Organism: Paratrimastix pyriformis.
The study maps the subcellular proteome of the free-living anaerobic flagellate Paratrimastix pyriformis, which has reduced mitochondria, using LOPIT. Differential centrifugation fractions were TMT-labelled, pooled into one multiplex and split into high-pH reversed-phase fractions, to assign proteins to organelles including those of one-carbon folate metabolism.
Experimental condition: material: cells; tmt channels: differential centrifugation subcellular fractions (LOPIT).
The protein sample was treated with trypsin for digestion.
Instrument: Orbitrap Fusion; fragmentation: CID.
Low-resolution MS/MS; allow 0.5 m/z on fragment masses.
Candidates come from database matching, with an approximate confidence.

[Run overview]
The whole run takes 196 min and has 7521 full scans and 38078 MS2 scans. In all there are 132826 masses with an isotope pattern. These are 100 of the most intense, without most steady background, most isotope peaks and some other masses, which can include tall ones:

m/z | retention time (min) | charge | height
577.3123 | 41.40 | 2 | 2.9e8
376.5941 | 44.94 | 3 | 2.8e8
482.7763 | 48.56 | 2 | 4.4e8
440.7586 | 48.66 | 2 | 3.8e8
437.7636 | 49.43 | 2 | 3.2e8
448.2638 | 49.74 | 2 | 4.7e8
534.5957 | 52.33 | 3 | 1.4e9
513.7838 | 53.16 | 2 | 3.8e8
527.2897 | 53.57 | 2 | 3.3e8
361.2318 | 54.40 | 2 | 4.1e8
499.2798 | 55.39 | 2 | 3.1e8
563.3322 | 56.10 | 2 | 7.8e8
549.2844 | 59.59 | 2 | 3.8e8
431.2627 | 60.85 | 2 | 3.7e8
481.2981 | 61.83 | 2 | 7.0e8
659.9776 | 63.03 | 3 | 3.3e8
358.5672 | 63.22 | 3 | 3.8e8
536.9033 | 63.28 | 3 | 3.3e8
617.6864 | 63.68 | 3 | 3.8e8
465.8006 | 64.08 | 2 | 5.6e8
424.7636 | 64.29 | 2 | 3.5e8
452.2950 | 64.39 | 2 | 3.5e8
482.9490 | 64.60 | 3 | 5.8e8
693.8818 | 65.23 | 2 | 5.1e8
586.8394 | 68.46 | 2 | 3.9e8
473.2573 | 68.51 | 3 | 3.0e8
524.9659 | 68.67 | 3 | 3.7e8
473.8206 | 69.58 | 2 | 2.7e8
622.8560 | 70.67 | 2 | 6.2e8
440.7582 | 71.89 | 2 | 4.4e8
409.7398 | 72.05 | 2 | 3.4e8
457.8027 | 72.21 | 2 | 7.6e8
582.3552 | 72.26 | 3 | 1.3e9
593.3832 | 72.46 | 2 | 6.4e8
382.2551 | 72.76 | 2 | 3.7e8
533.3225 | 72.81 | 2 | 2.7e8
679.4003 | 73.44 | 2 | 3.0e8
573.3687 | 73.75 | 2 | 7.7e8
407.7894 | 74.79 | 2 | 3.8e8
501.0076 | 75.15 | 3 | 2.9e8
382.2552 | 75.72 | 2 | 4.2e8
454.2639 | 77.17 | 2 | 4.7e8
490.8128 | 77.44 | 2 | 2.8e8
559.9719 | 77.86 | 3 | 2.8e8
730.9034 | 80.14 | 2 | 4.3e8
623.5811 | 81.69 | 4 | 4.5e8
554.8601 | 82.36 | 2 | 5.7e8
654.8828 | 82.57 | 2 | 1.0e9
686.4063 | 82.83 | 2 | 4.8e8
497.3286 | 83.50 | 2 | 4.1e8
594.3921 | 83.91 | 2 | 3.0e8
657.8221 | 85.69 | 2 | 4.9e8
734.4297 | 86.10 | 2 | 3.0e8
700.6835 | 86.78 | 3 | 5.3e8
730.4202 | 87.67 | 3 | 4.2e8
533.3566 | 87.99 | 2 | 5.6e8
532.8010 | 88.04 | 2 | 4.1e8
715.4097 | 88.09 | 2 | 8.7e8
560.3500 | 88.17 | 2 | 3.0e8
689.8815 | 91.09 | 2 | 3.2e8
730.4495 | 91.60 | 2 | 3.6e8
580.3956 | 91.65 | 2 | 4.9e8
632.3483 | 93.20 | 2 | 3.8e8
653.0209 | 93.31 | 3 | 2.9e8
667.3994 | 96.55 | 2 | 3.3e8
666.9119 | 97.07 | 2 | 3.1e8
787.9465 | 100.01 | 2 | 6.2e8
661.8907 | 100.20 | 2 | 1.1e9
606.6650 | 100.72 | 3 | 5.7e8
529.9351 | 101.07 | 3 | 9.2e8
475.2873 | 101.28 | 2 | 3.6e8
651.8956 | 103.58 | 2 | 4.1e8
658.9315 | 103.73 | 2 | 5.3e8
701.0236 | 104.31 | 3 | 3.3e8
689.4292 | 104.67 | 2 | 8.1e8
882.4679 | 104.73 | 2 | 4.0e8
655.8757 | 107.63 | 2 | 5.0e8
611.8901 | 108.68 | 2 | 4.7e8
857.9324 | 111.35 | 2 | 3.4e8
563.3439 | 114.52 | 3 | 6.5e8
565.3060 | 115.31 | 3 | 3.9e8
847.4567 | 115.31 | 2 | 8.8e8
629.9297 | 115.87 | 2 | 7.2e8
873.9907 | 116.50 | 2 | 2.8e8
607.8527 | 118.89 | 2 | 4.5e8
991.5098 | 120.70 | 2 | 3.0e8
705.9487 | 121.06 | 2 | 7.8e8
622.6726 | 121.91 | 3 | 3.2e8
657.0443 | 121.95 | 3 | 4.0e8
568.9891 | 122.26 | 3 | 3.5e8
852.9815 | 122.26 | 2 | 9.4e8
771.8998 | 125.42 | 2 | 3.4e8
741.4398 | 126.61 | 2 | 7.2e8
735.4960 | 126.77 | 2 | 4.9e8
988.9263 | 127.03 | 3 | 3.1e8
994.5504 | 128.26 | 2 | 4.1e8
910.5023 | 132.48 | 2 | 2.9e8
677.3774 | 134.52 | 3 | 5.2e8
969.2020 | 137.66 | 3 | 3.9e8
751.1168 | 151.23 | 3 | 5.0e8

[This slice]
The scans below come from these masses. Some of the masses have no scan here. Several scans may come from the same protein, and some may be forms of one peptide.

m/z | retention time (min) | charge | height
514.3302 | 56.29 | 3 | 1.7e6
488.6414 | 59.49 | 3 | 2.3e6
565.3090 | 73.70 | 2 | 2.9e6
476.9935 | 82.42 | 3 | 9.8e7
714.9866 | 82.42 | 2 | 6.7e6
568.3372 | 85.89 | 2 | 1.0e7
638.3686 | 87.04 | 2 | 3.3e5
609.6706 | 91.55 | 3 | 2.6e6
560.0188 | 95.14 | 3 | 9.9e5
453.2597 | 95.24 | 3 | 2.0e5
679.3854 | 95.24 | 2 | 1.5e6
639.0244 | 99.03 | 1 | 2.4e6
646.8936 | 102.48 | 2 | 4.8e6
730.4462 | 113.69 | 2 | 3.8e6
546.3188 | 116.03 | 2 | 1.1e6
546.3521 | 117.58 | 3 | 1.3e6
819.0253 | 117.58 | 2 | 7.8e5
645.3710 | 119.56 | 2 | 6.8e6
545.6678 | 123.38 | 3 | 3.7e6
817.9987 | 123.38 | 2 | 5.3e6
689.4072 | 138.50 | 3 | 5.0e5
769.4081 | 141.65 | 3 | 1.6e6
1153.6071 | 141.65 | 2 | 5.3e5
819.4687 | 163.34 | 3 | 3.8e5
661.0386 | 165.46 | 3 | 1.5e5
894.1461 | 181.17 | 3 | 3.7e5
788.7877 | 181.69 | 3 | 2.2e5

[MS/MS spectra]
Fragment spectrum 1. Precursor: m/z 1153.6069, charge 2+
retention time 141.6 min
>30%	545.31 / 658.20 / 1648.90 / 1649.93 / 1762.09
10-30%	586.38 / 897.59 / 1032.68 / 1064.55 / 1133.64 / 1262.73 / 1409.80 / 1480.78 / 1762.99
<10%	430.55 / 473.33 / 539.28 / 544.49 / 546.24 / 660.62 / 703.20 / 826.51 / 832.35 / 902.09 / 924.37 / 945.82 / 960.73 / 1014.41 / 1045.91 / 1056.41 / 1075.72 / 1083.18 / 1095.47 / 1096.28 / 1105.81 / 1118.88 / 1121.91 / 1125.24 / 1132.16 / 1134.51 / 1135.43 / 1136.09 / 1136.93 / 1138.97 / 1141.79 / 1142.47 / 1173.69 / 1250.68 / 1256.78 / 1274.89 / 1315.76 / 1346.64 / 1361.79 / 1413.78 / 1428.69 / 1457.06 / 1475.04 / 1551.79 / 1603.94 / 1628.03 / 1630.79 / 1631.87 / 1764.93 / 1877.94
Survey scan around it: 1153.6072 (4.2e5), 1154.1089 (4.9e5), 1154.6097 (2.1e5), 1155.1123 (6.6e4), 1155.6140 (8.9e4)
Putative peptide: [+229.1629]-SIDLPAAFETSIEQTEVAR
Estimated probability: 0.99
Protein: Prohibitin (PAPYR_9058, A0ABQ8UEU4)
Fragment ions:
ion	m/z
b2	430.55
b3	545.31
b3 isotope	546.24
b6	826.51
y7	832.35
b7	897.59
y9	1032.68
y10	1133.64
y10 isotope	1134.51
b9	1173.69
b10-H2O	1256.78
y11	1262.73
b10	1274.89
b11	1361.79
y12	1409.80
y13	1480.78
y14	1551.79
b13	1603.94
y15-H2O	1630.79
y15	1648.90
y15 isotope	1649.93
y16	1762.09
y16 isotope	1762.99

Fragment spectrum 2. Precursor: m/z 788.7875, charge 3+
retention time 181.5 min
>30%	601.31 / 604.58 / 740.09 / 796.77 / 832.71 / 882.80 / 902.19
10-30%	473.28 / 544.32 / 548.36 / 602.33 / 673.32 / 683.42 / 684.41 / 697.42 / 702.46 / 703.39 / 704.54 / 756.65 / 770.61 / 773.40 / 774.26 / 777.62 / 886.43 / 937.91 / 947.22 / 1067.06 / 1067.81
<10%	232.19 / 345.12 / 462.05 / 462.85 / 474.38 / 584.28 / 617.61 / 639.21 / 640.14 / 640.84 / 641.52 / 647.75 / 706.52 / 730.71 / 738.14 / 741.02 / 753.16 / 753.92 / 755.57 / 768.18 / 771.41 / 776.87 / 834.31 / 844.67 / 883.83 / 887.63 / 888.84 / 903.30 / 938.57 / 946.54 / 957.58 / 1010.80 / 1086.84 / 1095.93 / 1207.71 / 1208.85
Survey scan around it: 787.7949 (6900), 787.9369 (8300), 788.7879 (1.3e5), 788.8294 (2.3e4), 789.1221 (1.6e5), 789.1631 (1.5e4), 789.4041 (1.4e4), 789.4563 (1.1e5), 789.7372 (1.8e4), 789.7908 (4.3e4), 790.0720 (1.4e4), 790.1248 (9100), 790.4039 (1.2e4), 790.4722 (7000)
Putative peptide: [+229.1629]-VAALGPALDGLAEALATGAQLGR
Estimated probability: 0.99
Protein: Uncharacterized protein (PAPYR_3268, A0ABQ8UTD4)
Fragment ions:
ion	m/z
y2	232.19
y3	345.12
y4	473.28
y4 isotope	474.38
y5	544.32
y6	601.31
y6 isotope	602.33
b11^2	604.58
b12^2	640.14
b5	641.52
y7-H2O	684.41
y7	702.46
y7 isotope	703.39
b13^2	704.54
b14^2	740.09
y8	773.40
b15^2	796.77
b17^2	882.80
y9	886.43
b18-H2O^2	902.19
y20-H2O^2	938.57
b19^2	946.54
y10	957.58
b20^2	1010.80
b21^2	1067.06
b11	1207.71

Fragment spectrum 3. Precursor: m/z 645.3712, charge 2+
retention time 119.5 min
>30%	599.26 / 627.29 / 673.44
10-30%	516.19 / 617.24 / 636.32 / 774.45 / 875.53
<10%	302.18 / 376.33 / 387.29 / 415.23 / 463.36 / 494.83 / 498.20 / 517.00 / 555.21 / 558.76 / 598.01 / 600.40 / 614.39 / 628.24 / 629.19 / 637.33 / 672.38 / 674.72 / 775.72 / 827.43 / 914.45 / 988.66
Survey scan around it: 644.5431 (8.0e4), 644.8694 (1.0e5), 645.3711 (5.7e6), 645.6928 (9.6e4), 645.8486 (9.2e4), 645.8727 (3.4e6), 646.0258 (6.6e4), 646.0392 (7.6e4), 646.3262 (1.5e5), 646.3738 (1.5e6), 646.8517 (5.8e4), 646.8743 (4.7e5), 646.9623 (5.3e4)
Putative peptide: [+42.0106]-MQITTPISK[+229.1629]
Estimated probability: 0.99
Protein: Integral membrane protein (PAPYR_6444, A0ABQ8UJP0)
Fragment ions:
ion	m/z
b2	302.18
y1	376.33
b3	415.23
y2	463.36
b4-H2O	498.20
b4	516.19
b4 isotope	517.00
y8^2	558.76
b5-H2O	599.26
b5	617.24
prec-H2O^2	636.32
y4	673.44
y5	774.45
b7	827.43
y6	875.53
b8	914.45
y7	988.66

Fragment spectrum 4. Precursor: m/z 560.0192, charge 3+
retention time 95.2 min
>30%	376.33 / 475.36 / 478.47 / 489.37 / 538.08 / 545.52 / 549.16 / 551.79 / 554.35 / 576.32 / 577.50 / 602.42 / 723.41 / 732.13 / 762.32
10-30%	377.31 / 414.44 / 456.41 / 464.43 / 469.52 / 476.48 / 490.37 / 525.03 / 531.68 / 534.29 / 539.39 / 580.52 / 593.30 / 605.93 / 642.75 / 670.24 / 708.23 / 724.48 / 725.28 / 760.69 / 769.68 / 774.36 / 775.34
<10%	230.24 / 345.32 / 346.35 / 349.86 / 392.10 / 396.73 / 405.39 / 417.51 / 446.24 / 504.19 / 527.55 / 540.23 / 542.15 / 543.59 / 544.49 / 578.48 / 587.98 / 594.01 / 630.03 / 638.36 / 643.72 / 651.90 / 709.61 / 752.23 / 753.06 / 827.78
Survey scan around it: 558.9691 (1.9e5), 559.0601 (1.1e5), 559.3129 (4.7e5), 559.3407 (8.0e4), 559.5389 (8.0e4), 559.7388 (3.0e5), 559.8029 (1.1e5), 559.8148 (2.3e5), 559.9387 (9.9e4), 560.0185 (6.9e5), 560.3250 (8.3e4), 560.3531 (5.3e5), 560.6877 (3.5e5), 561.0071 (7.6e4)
Putative peptide: [+229.1629]-RINLTQFTVK[+229.1629]
Estimated probability: 0.98
Protein: 60 ribosomal protein L14 (PAPYR_418, A0ABQ8UZG2)
Fragment ions:
ion	m/z
y1	376.33
y1 isotope	377.31
b5-H2O^2	405.39
b5^2	414.44
y2	475.36
y2 isotope	476.48
b6^2	478.47
b7^2	551.79
prec-H2O^3	554.35
y3	576.32
b8^2	602.42
b9^2	651.90
y4	723.41
y4 isotope	724.48

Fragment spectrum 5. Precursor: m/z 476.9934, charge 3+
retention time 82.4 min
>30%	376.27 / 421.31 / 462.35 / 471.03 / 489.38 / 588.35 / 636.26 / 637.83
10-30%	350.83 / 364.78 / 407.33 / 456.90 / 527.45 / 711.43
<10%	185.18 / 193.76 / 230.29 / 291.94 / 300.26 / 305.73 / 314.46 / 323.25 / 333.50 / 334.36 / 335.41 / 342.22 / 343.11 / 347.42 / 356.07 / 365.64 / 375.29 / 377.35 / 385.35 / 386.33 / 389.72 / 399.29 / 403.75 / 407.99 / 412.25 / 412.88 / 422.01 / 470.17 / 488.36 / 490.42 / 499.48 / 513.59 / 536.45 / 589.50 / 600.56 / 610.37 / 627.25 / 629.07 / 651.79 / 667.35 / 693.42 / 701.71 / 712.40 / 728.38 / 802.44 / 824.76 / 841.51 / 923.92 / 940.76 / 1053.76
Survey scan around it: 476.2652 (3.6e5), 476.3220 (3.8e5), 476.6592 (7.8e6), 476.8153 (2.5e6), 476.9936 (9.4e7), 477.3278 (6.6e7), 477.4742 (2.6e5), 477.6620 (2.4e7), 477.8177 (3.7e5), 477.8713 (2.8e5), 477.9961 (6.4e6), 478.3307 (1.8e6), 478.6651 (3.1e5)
Putative peptide: [+229.1629]-RLQTLVLK[+229.1629]
Estimated probability: 0.99
Protein: 40S ribosomal protein S9-2 (PAPYR_5108, A0ABQ8UIJ8)
Fragment ions:
ion	m/z
b1^2	193.76
b4-H2O^2 or b4-NH3^2	356.07
b4^2	364.78
y1	376.27
y1 isotope	377.35
b5^2	421.31
y6-H2O^2	456.90
y2	489.38
y2 isotope	490.42
b2	499.48
b7^2	527.45
y3	588.35
y3 isotope	589.50
b3-NH3	610.37
b4-NH3	711.43
b4-NH3 isotope	712.40
b4	728.38
b5	841.51
b7	1053.76

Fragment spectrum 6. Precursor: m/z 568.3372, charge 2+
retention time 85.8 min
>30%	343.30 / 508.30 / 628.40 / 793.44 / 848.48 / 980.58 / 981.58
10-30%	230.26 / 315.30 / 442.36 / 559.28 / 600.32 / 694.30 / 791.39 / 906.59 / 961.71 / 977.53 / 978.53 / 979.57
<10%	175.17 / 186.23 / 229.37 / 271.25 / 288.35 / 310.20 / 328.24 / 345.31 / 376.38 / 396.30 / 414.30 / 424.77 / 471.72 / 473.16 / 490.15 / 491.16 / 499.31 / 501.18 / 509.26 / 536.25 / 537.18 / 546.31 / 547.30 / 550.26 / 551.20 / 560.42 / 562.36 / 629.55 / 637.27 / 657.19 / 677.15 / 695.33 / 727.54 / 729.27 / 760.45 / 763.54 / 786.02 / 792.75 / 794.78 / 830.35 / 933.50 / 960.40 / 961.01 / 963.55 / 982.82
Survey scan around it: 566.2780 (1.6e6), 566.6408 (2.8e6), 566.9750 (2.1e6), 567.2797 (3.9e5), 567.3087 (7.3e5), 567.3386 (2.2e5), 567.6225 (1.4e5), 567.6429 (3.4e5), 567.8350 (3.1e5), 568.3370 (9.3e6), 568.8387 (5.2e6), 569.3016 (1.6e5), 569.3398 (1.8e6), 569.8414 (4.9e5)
Putative peptide: [+229.1629]-IVGEYGLR
Estimated probability: 0.99
Protein: 40S ribosomal protein S9-2 (PAPYR_5108, A0ABQ8UIJ8)
Fragment ions:
ion	m/z
y1	175.17
y2-NH3	271.25
a1	315.30
y3-NH3	328.24
b1	343.30
y3	345.31
b2	442.36
b3	499.31
y4	508.30
y4 isotope	509.26
prec-H2O^2	559.28
b4	628.40
b4 isotope	629.55
y6	694.30
y6 isotope	695.33
a5	763.54
b5	791.39
y7	793.44
b6	848.48
a7	933.50
b7	961.71

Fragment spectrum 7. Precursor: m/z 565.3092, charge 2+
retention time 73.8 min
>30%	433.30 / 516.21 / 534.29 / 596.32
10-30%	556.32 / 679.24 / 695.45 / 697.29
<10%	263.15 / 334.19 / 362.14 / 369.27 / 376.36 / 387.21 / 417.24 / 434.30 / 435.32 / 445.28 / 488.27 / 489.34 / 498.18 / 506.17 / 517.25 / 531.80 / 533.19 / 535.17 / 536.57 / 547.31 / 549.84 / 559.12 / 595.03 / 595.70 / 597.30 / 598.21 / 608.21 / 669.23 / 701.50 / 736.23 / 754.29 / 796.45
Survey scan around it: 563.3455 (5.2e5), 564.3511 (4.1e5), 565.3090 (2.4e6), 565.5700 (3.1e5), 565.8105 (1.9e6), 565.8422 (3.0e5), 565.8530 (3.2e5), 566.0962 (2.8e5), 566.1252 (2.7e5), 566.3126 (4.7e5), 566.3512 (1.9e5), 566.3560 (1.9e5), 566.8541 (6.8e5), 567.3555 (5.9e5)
Putative peptide: FDATVYGK[+229.1629]
Estimated probability: 0.99
Protein: 60 ribosomal protein L14 (PAPYR_418, A0ABQ8UZG2)
Fragment ions:
ion	m/z
b3	334.19
y1	376.36
b4-H2O	417.24
y2	433.30
b4	435.32
b5-H2O	516.21
b5	534.29
b5 isotope	535.17
prec-H2O^2	556.32
y3	596.32
y3 isotope	597.30
b6-H2O	679.24
y4	695.45
b6	697.29
b7	754.29
y5	796.45

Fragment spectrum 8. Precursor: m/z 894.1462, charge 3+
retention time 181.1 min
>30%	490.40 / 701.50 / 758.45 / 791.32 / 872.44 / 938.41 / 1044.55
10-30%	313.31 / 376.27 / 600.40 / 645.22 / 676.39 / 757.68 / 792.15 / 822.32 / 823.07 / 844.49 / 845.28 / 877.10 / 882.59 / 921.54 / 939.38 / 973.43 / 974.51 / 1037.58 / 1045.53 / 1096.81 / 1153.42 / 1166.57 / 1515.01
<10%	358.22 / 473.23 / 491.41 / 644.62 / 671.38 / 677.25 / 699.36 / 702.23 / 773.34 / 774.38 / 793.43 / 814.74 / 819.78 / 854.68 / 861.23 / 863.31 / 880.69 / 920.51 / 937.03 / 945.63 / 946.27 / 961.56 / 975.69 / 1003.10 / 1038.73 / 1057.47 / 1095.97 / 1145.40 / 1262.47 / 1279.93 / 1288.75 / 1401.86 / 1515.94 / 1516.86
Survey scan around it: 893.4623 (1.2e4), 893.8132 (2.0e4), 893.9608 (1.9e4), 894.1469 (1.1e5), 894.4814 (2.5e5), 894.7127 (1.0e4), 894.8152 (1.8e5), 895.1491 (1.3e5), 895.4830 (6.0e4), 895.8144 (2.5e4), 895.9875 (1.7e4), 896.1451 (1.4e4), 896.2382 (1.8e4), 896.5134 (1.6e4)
Putative peptide: [+229.1629]-LC[+57.0215]GGNLEAPFLIEVFDWNK[+229.1629]
Estimated probability: 0.99
Protein: Nicotinic receptor-associated protein 1 (PAPYR_5258, A0ABQ8UIB4)
Fragment ions:
ion	m/z
y1-H2O	358.22
y1	376.27
y2-NH3	473.23
y2	490.40
y2 isotope	491.41
b10^2	645.22
y3	676.39
y3 isotope	677.25
b11^2	701.50
y4-H2O	773.34
y4	791.32
y4 isotope	792.15
b13^2	822.32
b6	844.49
y12^2	854.68
b14^2	872.44
y5-H2O	920.51
y5-NH3	921.54
y5	938.41
y5 isotope	939.38
b15^2	945.63
b7	973.43
b16^2	1003.10
y6	1037.58
y6 isotope	1038.73
b8	1044.55
b8 isotope	1045.53
b17^2	1095.97
b18^2	1153.42
y7	1166.57
y8	1279.93
b10	1288.75
b11	1401.86
b12	1515.01
b12 isotope	1515.94

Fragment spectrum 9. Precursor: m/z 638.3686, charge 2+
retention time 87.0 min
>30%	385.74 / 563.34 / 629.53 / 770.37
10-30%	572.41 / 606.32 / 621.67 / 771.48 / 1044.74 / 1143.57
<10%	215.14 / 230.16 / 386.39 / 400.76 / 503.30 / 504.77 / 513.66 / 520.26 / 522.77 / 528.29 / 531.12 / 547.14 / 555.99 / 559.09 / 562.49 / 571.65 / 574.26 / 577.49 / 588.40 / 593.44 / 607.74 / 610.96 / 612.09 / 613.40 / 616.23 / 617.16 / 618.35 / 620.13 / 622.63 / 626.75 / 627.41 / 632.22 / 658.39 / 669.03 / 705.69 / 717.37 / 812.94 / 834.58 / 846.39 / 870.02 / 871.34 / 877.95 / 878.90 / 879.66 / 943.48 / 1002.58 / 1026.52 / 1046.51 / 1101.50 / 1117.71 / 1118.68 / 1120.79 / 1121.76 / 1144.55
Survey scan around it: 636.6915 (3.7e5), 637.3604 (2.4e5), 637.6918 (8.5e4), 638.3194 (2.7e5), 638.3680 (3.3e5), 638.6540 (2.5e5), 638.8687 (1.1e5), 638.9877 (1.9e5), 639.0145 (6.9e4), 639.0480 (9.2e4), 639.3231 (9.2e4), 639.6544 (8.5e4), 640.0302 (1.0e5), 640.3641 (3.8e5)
Putative peptide: [+229.1629]-TVEVAAAMVR
Estimated probability: 0.90
Protein: Uncharacterized protein (PAPYR_3268, A0ABQ8UTD4)
Fragment ions:
ion	m/z
prec-H2O^2	629.53
b4	658.39
y7	717.37
y8	846.39
b8	1002.58
b9	1101.50

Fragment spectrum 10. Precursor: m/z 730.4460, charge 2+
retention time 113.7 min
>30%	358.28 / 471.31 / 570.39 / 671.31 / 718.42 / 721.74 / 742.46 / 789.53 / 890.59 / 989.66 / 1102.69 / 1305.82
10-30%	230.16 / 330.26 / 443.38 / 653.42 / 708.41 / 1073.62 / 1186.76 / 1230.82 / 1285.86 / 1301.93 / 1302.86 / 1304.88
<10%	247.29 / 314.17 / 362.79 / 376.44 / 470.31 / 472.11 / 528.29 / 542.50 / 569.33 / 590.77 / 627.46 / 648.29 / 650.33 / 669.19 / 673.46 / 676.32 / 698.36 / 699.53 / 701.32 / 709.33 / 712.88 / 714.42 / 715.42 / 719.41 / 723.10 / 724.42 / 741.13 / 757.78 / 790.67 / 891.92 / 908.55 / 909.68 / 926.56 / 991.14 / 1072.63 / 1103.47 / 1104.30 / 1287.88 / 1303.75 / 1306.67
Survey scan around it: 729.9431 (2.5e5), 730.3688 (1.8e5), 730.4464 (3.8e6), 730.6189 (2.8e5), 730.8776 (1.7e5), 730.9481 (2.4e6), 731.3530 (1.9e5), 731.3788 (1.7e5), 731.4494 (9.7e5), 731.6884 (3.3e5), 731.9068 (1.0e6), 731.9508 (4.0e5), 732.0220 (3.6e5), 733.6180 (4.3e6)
Putative peptide: [+229.1629]-QIVTAPSFLVR
Estimated probability: 0.99
Protein: 40S ribosomal protein S9-2 (PAPYR_5108, A0ABQ8UIJ8)
Fragment ions:
ion	m/z
a1	330.26
b1	358.28
a2	443.38
b2	471.31
b2 isotope	472.11
a3	542.50
b3	570.39
b4-H2O	653.42
b4	671.31
a5	714.42
y6	718.42
y6 isotope	719.41
prec-H2O^2	721.74
b5-H2O	724.42
b5	742.46
y7	789.53
y7 isotope	790.67
y8	890.59
b7-H2O	908.55
b7	926.56
y9	989.66
b8	1073.62
y10	1102.69
b9	1186.76
b10	1285.86

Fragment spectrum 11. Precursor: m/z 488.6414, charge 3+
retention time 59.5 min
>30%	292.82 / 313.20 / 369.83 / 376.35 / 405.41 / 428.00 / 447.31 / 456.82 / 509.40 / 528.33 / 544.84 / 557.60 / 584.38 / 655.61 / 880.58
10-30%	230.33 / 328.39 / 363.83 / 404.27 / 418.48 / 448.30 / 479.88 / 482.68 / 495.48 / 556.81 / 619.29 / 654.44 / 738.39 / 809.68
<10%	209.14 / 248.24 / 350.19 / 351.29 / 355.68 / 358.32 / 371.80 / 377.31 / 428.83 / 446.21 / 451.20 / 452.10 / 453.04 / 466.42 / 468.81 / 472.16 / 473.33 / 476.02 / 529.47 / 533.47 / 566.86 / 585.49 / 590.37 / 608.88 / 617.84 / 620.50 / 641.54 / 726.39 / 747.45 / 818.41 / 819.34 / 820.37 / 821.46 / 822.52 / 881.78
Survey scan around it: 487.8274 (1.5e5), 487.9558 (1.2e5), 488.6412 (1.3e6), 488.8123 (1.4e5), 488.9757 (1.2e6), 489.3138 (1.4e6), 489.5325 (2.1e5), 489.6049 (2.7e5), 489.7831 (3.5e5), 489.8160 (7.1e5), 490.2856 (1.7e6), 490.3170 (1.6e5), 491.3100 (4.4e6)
Putative peptide: [+229.1629]-AVGAPIAAHAK[+229.1629]
Estimated probability: 0.99
Protein: Myotubularin-related protein 2 (PAPYR_3456, A0ABQ8UMM0)
Fragment ions:
ion	m/z
y3^2	292.82
b5^2 or y7^3	313.20
y4^2	328.39
y1-H2O	358.32
y5^2	363.83
b6^2	369.83
y1	376.35
y1 isotope	377.31
b7^2	405.41
y2	447.31
y2 isotope	448.30
y7^2	468.81
prec-H2O^3	482.68
b9^2	509.40
b4	528.33
b4 isotope	529.47
b10^2	544.84
y3	584.38
y3 isotope	585.49
y4	655.61
y5	726.39
b6	738.39
b7	809.68
b8	880.58
b8 isotope	881.78

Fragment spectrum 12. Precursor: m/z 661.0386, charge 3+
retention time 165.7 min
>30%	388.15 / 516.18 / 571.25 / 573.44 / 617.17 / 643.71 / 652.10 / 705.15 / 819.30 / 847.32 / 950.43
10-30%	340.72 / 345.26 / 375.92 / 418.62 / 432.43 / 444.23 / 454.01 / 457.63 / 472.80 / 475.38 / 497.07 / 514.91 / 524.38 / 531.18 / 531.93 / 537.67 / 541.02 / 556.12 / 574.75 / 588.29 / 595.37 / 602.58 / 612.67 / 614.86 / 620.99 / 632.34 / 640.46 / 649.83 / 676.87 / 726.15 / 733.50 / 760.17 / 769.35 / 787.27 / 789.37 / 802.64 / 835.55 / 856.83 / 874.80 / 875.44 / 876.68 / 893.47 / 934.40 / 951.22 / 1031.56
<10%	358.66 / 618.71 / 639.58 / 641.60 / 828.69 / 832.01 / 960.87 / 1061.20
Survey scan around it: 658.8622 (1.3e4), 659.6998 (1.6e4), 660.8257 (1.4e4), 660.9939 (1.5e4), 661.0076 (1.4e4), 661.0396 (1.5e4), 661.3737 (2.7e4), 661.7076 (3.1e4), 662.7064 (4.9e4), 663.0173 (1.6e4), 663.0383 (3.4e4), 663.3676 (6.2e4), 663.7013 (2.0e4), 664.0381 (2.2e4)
Putative peptide: [+229.1629]-ELAPFYPVFAEISLR
Estimated probability: 0.70
Alternatives: none of these (0.30)
Protein: Uncharacterized protein (PAPYR_7686, A0ABQ8UGF4), if the peptide is right
Fragment ions:
ion	m/z
a2	444.23
y9^2	516.18
b7^2	524.38
b8^2	573.44
y5	617.17
b4	640.46
b5-H2O	769.35
b5	787.27
y7	835.55
b13^2	847.32
y8	934.40
b6	950.43
y9	1031.56

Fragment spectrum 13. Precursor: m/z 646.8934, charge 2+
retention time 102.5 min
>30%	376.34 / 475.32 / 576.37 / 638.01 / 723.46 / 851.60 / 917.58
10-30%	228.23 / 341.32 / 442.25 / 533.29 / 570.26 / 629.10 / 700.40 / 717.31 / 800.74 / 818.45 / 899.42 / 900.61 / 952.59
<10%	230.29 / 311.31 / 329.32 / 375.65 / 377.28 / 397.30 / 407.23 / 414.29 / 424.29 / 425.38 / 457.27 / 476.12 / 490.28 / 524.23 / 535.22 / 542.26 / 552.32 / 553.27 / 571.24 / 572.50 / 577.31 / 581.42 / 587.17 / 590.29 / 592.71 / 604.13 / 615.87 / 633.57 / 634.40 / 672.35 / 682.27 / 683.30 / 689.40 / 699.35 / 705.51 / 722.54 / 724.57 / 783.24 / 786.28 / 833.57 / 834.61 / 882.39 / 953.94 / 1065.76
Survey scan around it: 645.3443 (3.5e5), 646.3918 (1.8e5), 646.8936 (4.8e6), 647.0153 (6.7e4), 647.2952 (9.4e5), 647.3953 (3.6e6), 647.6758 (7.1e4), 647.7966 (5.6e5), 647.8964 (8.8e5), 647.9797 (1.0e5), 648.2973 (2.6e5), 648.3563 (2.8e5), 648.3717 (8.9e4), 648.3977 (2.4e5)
Compared with scan 4, this peptide measures about 385.26 Da lighter. Recurring here: scan 4's y1, y2, y3 and y4.
Putative peptide: INLTQFTVK[+229.1629]
Estimated probability: 0.99
Protein: 60 ribosomal protein L14 (PAPYR_418, A0ABQ8UZG2)
Fragment ions:
ion	m/z
b2	228.23
b3	341.32
y1	376.34
y1 isotope	377.28
a4	414.29
b4-H2O	424.29
b4	442.25
y2-H2O	457.27
y2	475.32
y7^2	533.29
b5-H2O	552.32
b5	570.26
b5 isotope	571.24
y3	576.37
y3 isotope	577.31
prec-H2O^2	638.01
a6	689.40
b6-H2O	699.35
b6-NH3	700.40
y4-H2O	705.51
b6	717.31
y4	723.46
y4 isotope	724.57
b7	818.45
y5-H2O	833.57
y5	851.60
b8-H2O	899.42
b8-H2O isotope	900.61
b8	917.58
y6	952.59
y7	1065.76

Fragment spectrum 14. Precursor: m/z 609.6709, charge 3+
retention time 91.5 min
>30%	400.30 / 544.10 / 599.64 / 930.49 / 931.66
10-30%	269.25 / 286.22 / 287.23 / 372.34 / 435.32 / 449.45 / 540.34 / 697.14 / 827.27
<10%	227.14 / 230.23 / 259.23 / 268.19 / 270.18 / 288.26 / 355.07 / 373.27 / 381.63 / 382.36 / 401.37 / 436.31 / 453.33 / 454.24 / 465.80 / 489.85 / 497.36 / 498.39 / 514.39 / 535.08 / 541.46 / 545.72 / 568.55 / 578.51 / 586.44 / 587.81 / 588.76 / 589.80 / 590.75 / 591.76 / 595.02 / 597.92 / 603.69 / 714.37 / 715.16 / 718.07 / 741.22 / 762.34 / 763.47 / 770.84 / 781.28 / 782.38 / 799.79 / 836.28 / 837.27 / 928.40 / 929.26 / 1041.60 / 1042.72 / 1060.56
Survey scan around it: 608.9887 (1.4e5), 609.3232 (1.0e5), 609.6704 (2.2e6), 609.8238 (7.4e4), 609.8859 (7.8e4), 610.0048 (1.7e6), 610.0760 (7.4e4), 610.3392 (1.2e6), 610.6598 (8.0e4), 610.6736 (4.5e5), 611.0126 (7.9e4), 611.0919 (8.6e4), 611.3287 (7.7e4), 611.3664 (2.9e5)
Putative peptide: [+229.1629]-GLPDERPAPTEFLR
Estimated probability: 0.99
Protein: Myotubularin-related protein 2 (PAPYR_3456, A0ABQ8UMM0)
Fragment ions:
ion	m/z
a1	259.23
b1	287.23
a2	372.34
b2	400.30
b2 isotope	401.37
y3	435.32
y3 isotope	436.31
b6^2	449.45
y8^2	465.80
b3	497.36
b3 isotope	498.39
y9^2	544.10
b11^2	697.14
y6	762.34
y13^2 or b12^2	770.84
b13^2	827.27
y8	930.49

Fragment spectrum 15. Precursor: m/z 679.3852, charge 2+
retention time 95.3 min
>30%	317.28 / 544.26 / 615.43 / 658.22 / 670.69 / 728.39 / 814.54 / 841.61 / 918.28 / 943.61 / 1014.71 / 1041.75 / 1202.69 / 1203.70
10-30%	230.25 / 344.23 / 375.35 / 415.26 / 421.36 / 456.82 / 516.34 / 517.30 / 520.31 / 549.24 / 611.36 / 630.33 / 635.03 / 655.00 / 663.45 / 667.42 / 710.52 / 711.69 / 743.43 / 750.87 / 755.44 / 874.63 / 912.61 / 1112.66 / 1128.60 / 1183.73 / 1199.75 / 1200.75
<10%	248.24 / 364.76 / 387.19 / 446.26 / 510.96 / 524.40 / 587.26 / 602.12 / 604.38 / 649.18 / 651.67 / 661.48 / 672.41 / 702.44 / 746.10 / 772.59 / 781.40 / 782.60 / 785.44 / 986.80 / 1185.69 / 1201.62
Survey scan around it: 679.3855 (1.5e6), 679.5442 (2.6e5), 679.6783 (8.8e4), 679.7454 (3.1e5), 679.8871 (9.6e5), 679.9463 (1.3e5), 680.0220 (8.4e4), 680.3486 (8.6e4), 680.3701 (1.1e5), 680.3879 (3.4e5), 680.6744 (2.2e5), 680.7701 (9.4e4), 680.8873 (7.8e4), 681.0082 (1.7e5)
Putative peptide: [+229.1629]-NAEALLAEAAR
Estimated probability: 0.99
Protein: Myotubularin-related protein 2 (PAPYR_3456, A0ABQ8UMM0)
Fragment ions:
ion	m/z
y3	317.28
b1	344.23
a2	387.19
b2	415.26
y4	446.26
a3	516.34
y5	517.30
b3	544.26
a4	587.26
b4	615.43
y6	630.33
prec-H2O^2	670.69
b5-H2O	710.52
b5	728.39
y7	743.43
y8	814.54
b6	841.61
b7	912.61
y9	943.61
y10	1014.71
b8	1041.75
b9	1112.66
b10	1183.73

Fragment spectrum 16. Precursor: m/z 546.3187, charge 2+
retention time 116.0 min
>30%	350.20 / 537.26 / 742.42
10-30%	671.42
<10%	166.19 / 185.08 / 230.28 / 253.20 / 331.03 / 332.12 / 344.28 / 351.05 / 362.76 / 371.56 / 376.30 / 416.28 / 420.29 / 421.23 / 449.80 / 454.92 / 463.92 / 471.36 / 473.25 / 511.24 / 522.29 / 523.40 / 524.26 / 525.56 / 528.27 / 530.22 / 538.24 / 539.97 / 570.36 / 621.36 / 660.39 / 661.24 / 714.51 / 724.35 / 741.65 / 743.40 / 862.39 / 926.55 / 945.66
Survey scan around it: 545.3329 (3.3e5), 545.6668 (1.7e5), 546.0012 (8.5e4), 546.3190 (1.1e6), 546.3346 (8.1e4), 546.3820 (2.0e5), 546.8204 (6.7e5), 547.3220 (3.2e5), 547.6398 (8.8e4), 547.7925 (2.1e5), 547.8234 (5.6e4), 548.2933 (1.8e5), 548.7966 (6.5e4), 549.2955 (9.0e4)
Against scan 10, this peptide measures about 368.25 Da lighter. The peaks in common include scan 10's b2, b3, b4, b5 and b7. Shifted by that mass: scan 10's y6 to 350.20 (y3 here), y7 to 421.23 (y4 here), y8 to 522.29 (y5 here).
Putative peptide: [+229.1629]-QIVTAPSF
Estimated probability: 0.99
Protein: 40S ribosomal protein S9-2 (PAPYR_5108, A0ABQ8UIJ8)
Fragment ions:
ion	m/z
y2	253.20
y3-H2O	332.12
y3	350.20
y3 isotope	351.05
y4	421.23
b2	471.36
y5	522.29
prec-H2O^2	537.26
b3	570.36
b4	671.42
b5	742.42
b5 isotope	743.40
b7	926.55

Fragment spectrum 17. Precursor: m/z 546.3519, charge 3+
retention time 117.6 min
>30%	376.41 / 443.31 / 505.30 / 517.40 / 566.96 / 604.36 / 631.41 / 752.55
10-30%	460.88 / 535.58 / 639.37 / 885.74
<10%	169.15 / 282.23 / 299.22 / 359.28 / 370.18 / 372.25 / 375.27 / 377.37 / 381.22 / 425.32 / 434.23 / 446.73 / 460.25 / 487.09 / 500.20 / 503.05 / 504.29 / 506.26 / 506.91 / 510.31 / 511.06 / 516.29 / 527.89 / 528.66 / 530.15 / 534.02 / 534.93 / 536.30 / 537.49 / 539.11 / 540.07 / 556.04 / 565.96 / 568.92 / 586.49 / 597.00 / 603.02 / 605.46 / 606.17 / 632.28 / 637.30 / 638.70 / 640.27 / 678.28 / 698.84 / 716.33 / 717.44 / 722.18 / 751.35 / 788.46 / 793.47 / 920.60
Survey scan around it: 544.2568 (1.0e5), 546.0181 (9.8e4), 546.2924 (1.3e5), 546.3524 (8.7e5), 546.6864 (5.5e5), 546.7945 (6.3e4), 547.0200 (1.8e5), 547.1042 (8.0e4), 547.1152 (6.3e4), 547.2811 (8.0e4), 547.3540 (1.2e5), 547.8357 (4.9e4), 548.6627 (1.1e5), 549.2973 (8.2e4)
Putative peptide: [+229.1629]-AAAPVIPALVEK[+229.1629]
Estimated probability: 0.99
Protein: Myotubularin-related protein 2 (PAPYR_3456, A0ABQ8UMM0)
Fragment ions:
ion	m/z
y1	376.41
y1 isotope	377.37
b3 or y6^2	443.31
b8^2	460.88
y2	505.30
y2 isotope	506.26
b9^2	517.40
b10^2	566.96
y3-H2O	586.49
y3	604.36
y3 isotope	605.46
b11^2	631.41
b5	639.37
b5 isotope	640.27
y4	717.44
b6	752.55
y6	885.74
b8	920.60

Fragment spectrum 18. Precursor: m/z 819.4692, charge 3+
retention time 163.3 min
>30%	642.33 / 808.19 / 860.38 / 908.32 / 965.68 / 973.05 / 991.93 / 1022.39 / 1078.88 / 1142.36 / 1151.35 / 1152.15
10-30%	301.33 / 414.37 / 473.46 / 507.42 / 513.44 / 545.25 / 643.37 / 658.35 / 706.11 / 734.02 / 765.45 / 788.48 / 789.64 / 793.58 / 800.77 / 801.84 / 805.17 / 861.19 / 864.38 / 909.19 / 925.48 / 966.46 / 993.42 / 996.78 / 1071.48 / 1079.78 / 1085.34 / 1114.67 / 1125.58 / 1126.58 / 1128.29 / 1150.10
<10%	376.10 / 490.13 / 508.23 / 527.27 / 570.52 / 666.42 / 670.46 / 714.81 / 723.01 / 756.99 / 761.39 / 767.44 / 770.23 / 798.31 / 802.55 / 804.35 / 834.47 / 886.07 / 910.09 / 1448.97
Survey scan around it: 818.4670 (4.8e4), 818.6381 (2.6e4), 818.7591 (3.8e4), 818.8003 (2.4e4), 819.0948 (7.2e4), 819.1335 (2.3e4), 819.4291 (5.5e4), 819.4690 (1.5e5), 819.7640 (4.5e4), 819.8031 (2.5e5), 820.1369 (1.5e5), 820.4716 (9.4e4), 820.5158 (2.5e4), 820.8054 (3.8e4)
Putative peptide: [+229.1629]-ALLDFAMPLLEATATRPGAIR
Estimated probability: 0.99
Protein: Myotubularin-related protein 2 (PAPYR_3456, A0ABQ8UMM0)
Fragment ions:
ion	m/z
b1	301.33
b2	414.37
y10^2	507.42
y5	513.44
b3 or y15-H2O^3	527.27
b4	642.33
b4 isotope	643.37
b10^2	658.35
b5	789.64
b13^2	808.19
y16^2	834.47
b6	860.38
b6 isotope	861.19
y17^2	908.32
y18^2	965.68
y19^2	1022.39
y20^2	1078.88
b19^2	1085.34
y14-NH3	1448.97

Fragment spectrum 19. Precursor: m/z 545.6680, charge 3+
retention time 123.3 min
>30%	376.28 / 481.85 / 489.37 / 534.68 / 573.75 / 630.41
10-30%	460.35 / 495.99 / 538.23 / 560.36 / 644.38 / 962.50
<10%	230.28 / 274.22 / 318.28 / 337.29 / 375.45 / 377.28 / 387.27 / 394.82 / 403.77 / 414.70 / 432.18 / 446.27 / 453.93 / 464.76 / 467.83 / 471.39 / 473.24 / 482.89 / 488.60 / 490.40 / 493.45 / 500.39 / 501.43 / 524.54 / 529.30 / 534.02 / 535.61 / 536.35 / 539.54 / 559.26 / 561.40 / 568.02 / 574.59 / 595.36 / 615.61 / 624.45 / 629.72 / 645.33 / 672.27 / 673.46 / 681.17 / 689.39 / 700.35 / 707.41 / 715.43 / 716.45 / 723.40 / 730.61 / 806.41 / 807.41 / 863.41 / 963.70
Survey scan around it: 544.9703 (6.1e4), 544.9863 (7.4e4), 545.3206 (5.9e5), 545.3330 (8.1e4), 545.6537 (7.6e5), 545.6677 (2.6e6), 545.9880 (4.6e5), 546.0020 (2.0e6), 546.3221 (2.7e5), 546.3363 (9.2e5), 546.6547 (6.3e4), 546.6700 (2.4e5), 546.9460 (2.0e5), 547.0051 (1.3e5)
Putative peptide: [+229.1629]-QNLDYVLALK[+229.1629]
Estimated probability: 0.99
Protein: 40S ribosomal protein S9-2 (PAPYR_5108, A0ABQ8UIJ8)
Fragment ions:
ion	m/z
y4^2	337.29
y1	376.28
y1 isotope	377.28
b5^2	432.18
y2-H2O	471.39
b6^2	481.85
y2	489.37
y2 isotope	490.40
b7^2	538.23
y3	560.36
y3 isotope	561.40
b8^2	573.75
b9^2	630.41
y4	673.46
b4	700.35
b5	863.41
b6	962.50

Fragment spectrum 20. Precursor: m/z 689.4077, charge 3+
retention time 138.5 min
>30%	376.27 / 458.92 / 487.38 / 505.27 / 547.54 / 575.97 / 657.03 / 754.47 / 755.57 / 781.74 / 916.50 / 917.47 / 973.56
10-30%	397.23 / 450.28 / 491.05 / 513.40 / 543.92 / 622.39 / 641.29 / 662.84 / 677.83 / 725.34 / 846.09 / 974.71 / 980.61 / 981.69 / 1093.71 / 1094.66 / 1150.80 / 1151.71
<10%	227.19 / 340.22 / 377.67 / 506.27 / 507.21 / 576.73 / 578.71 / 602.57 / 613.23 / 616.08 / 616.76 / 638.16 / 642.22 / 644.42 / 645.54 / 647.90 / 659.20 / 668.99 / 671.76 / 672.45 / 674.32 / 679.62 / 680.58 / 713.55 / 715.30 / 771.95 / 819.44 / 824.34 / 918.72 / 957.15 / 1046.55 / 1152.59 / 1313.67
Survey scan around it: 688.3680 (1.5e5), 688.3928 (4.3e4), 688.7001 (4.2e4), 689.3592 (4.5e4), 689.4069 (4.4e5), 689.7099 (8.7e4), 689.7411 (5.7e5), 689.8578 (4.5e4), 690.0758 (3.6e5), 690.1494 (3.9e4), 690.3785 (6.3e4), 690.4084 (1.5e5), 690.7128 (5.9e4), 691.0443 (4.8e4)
Putative peptide: [+229.1629]-LVGAALPELGPQWEK[+229.1629]
Estimated probability: 0.99
Protein: Myotubularin-related protein 2 (PAPYR_3456, A0ABQ8UMM0)
Fragment ions:
ion	m/z
y1	376.27
y5^2	458.92
y6^2	487.38
b8^2	491.05
y2	505.27
y2 isotope	506.27
y7^2	543.92
b9^2	547.54
b10^2	575.97
b5	641.29
b5 isotope	642.22
y9-H2O^2	647.90
y9^2	657.03
y3-NH3	674.32
y10^2	713.55
b6	754.47
b6 isotope	755.57
b13^2	781.74
y4	819.44
b14^2	846.09
y5	916.50
y6	973.56
y6 isotope	974.71
b8	980.61
b8 isotope	981.69
b9	1093.71
b10	1150.80
b10 isotope	1151.71

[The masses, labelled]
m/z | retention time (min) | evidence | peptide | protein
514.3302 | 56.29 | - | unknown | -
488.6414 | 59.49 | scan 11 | [+229.1629]-AVGAPIAAHAK[+229.1629] | Myotubularin-related protein 2 (A0ABQ8UMM0)
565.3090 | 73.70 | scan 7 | FDATVYGK[+229.1629] | 60 ribosomal protein L14 (A0ABQ8UZG2)
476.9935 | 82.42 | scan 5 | [+229.1629]-RLQTLVLK[+229.1629] | 40S ribosomal protein S9-2 (A0ABQ8UIJ8)
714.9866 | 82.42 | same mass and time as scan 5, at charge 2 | [+229.1629]-RLQTLVLK[+229.1629] | 40S ribosomal protein S9-2 (A0ABQ8UIJ8)
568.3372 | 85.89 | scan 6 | [+229.1629]-IVGEYGLR | 40S ribosomal protein S9-2 (A0ABQ8UIJ8)
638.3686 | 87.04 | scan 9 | [+229.1629]-TVEVAAAMVR | Uncharacterized protein (A0ABQ8UTD4)
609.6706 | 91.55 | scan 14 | [+229.1629]-GLPDERPAPTEFLR | Myotubularin-related protein 2 (A0ABQ8UMM0)
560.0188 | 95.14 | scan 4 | [+229.1629]-RINLTQFTVK[+229.1629] | 60 ribosomal protein L14 (A0ABQ8UZG2)
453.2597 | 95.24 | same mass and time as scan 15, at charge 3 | [+229.1629]-NAEALLAEAAR | Myotubularin-related protein 2 (A0ABQ8UMM0)
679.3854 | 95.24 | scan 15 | [+229.1629]-NAEALLAEAAR | Myotubularin-related protein 2 (A0ABQ8UMM0)
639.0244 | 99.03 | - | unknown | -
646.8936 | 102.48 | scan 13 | INLTQFTVK[+229.1629] | 60 ribosomal protein L14 (A0ABQ8UZG2)
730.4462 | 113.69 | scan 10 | [+229.1629]-QIVTAPSFLVR | 40S ribosomal protein S9-2 (A0ABQ8UIJ8)
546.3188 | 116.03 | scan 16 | [+229.1629]-QIVTAPSF | 40S ribosomal protein S9-2 (A0ABQ8UIJ8)
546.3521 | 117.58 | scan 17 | [+229.1629]-AAAPVIPALVEK[+229.1629] | Myotubularin-related protein 2 (A0ABQ8UMM0)
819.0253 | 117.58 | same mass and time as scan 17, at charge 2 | [+229.1629]-AAAPVIPALVEK[+229.1629] | Myotubularin-related protein 2 (A0ABQ8UMM0)
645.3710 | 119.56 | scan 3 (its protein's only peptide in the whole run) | [+42.0106]-MQITTPISK[+229.1629] | Integral membrane protein (A0ABQ8UJP0) (rests on one peptide)
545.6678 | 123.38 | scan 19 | [+229.1629]-QNLDYVLALK[+229.1629] | 40S ribosomal protein S9-2 (A0ABQ8UIJ8)
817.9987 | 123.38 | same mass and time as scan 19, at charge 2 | [+229.1629]-QNLDYVLALK[+229.1629] | 40S ribosomal protein S9-2 (A0ABQ8UIJ8)
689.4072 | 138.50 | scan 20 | [+229.1629]-LVGAALPELGPQWEK[+229.1629] | Myotubularin-related protein 2 (A0ABQ8UMM0)
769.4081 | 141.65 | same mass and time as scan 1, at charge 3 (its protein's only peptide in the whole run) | [+229.1629]-SIDLPAAFETSIEQTEVAR | Prohibitin (A0ABQ8UEU4) (rests on one peptide)
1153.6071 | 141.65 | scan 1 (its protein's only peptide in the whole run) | [+229.1629]-SIDLPAAFETSIEQTEVAR | Prohibitin (A0ABQ8UEU4) (rests on one peptide)
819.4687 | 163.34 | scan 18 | [+229.1629]-ALLDFAMPLLEATATRPGAIR | Myotubularin-related protein 2 (A0ABQ8UMM0)
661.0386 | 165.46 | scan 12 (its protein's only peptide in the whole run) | [+229.1629]-ELAPFYPVFAEISLR (uncertain) | Uncharacterized protein (A0ABQ8UGF4), if the peptide is right (rests on one peptide)
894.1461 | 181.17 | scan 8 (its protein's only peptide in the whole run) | [+229.1629]-LC[+57.0215]GGNLEAPFLIEVFDWNK[+229.1629] | Nicotinic receptor-associated protein 1 (A0ABQ8UIB4) (rests on one peptide)
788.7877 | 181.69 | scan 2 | [+229.1629]-VAALGPALDGLAEALATGAQLGR | Uncharacterized protein (A0ABQ8UTD4)

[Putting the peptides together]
- Scans 2 and 9: 2 peptides of Uncharacterized protein (PAPYR_3268, A0ABQ8UTD4). These scans cover residues 393-402 and 825-847 of its 1260 residues.
- Scans 4, 7 and 13: 3 peptides of 60 ribosomal protein L14 (PAPYR_418, A0ABQ8UZG2). These scans cover residues 52-61 and 84-91 of its 123 residues.
- Scans 5, 6, 10, 16 and 19: 5 peptides of 40S ribosomal protein S9-2 (PAPYR_5108, A0ABQ8UIJ8). These scans cover residues 27-34, 88-97, 105-112 and 136-146 of its 193 residues.
- Scans 11, 14, 15, 17, 18 and 20: 6 peptides of Myotubularin-related protein 2 (PAPYR_3456, A0ABQ8UMM0). These scans cover residues 1249-1262, 1658-1672, 1814-1825, 1891-1911, 2147-2157 and 2254-2264 of its 3342 residues.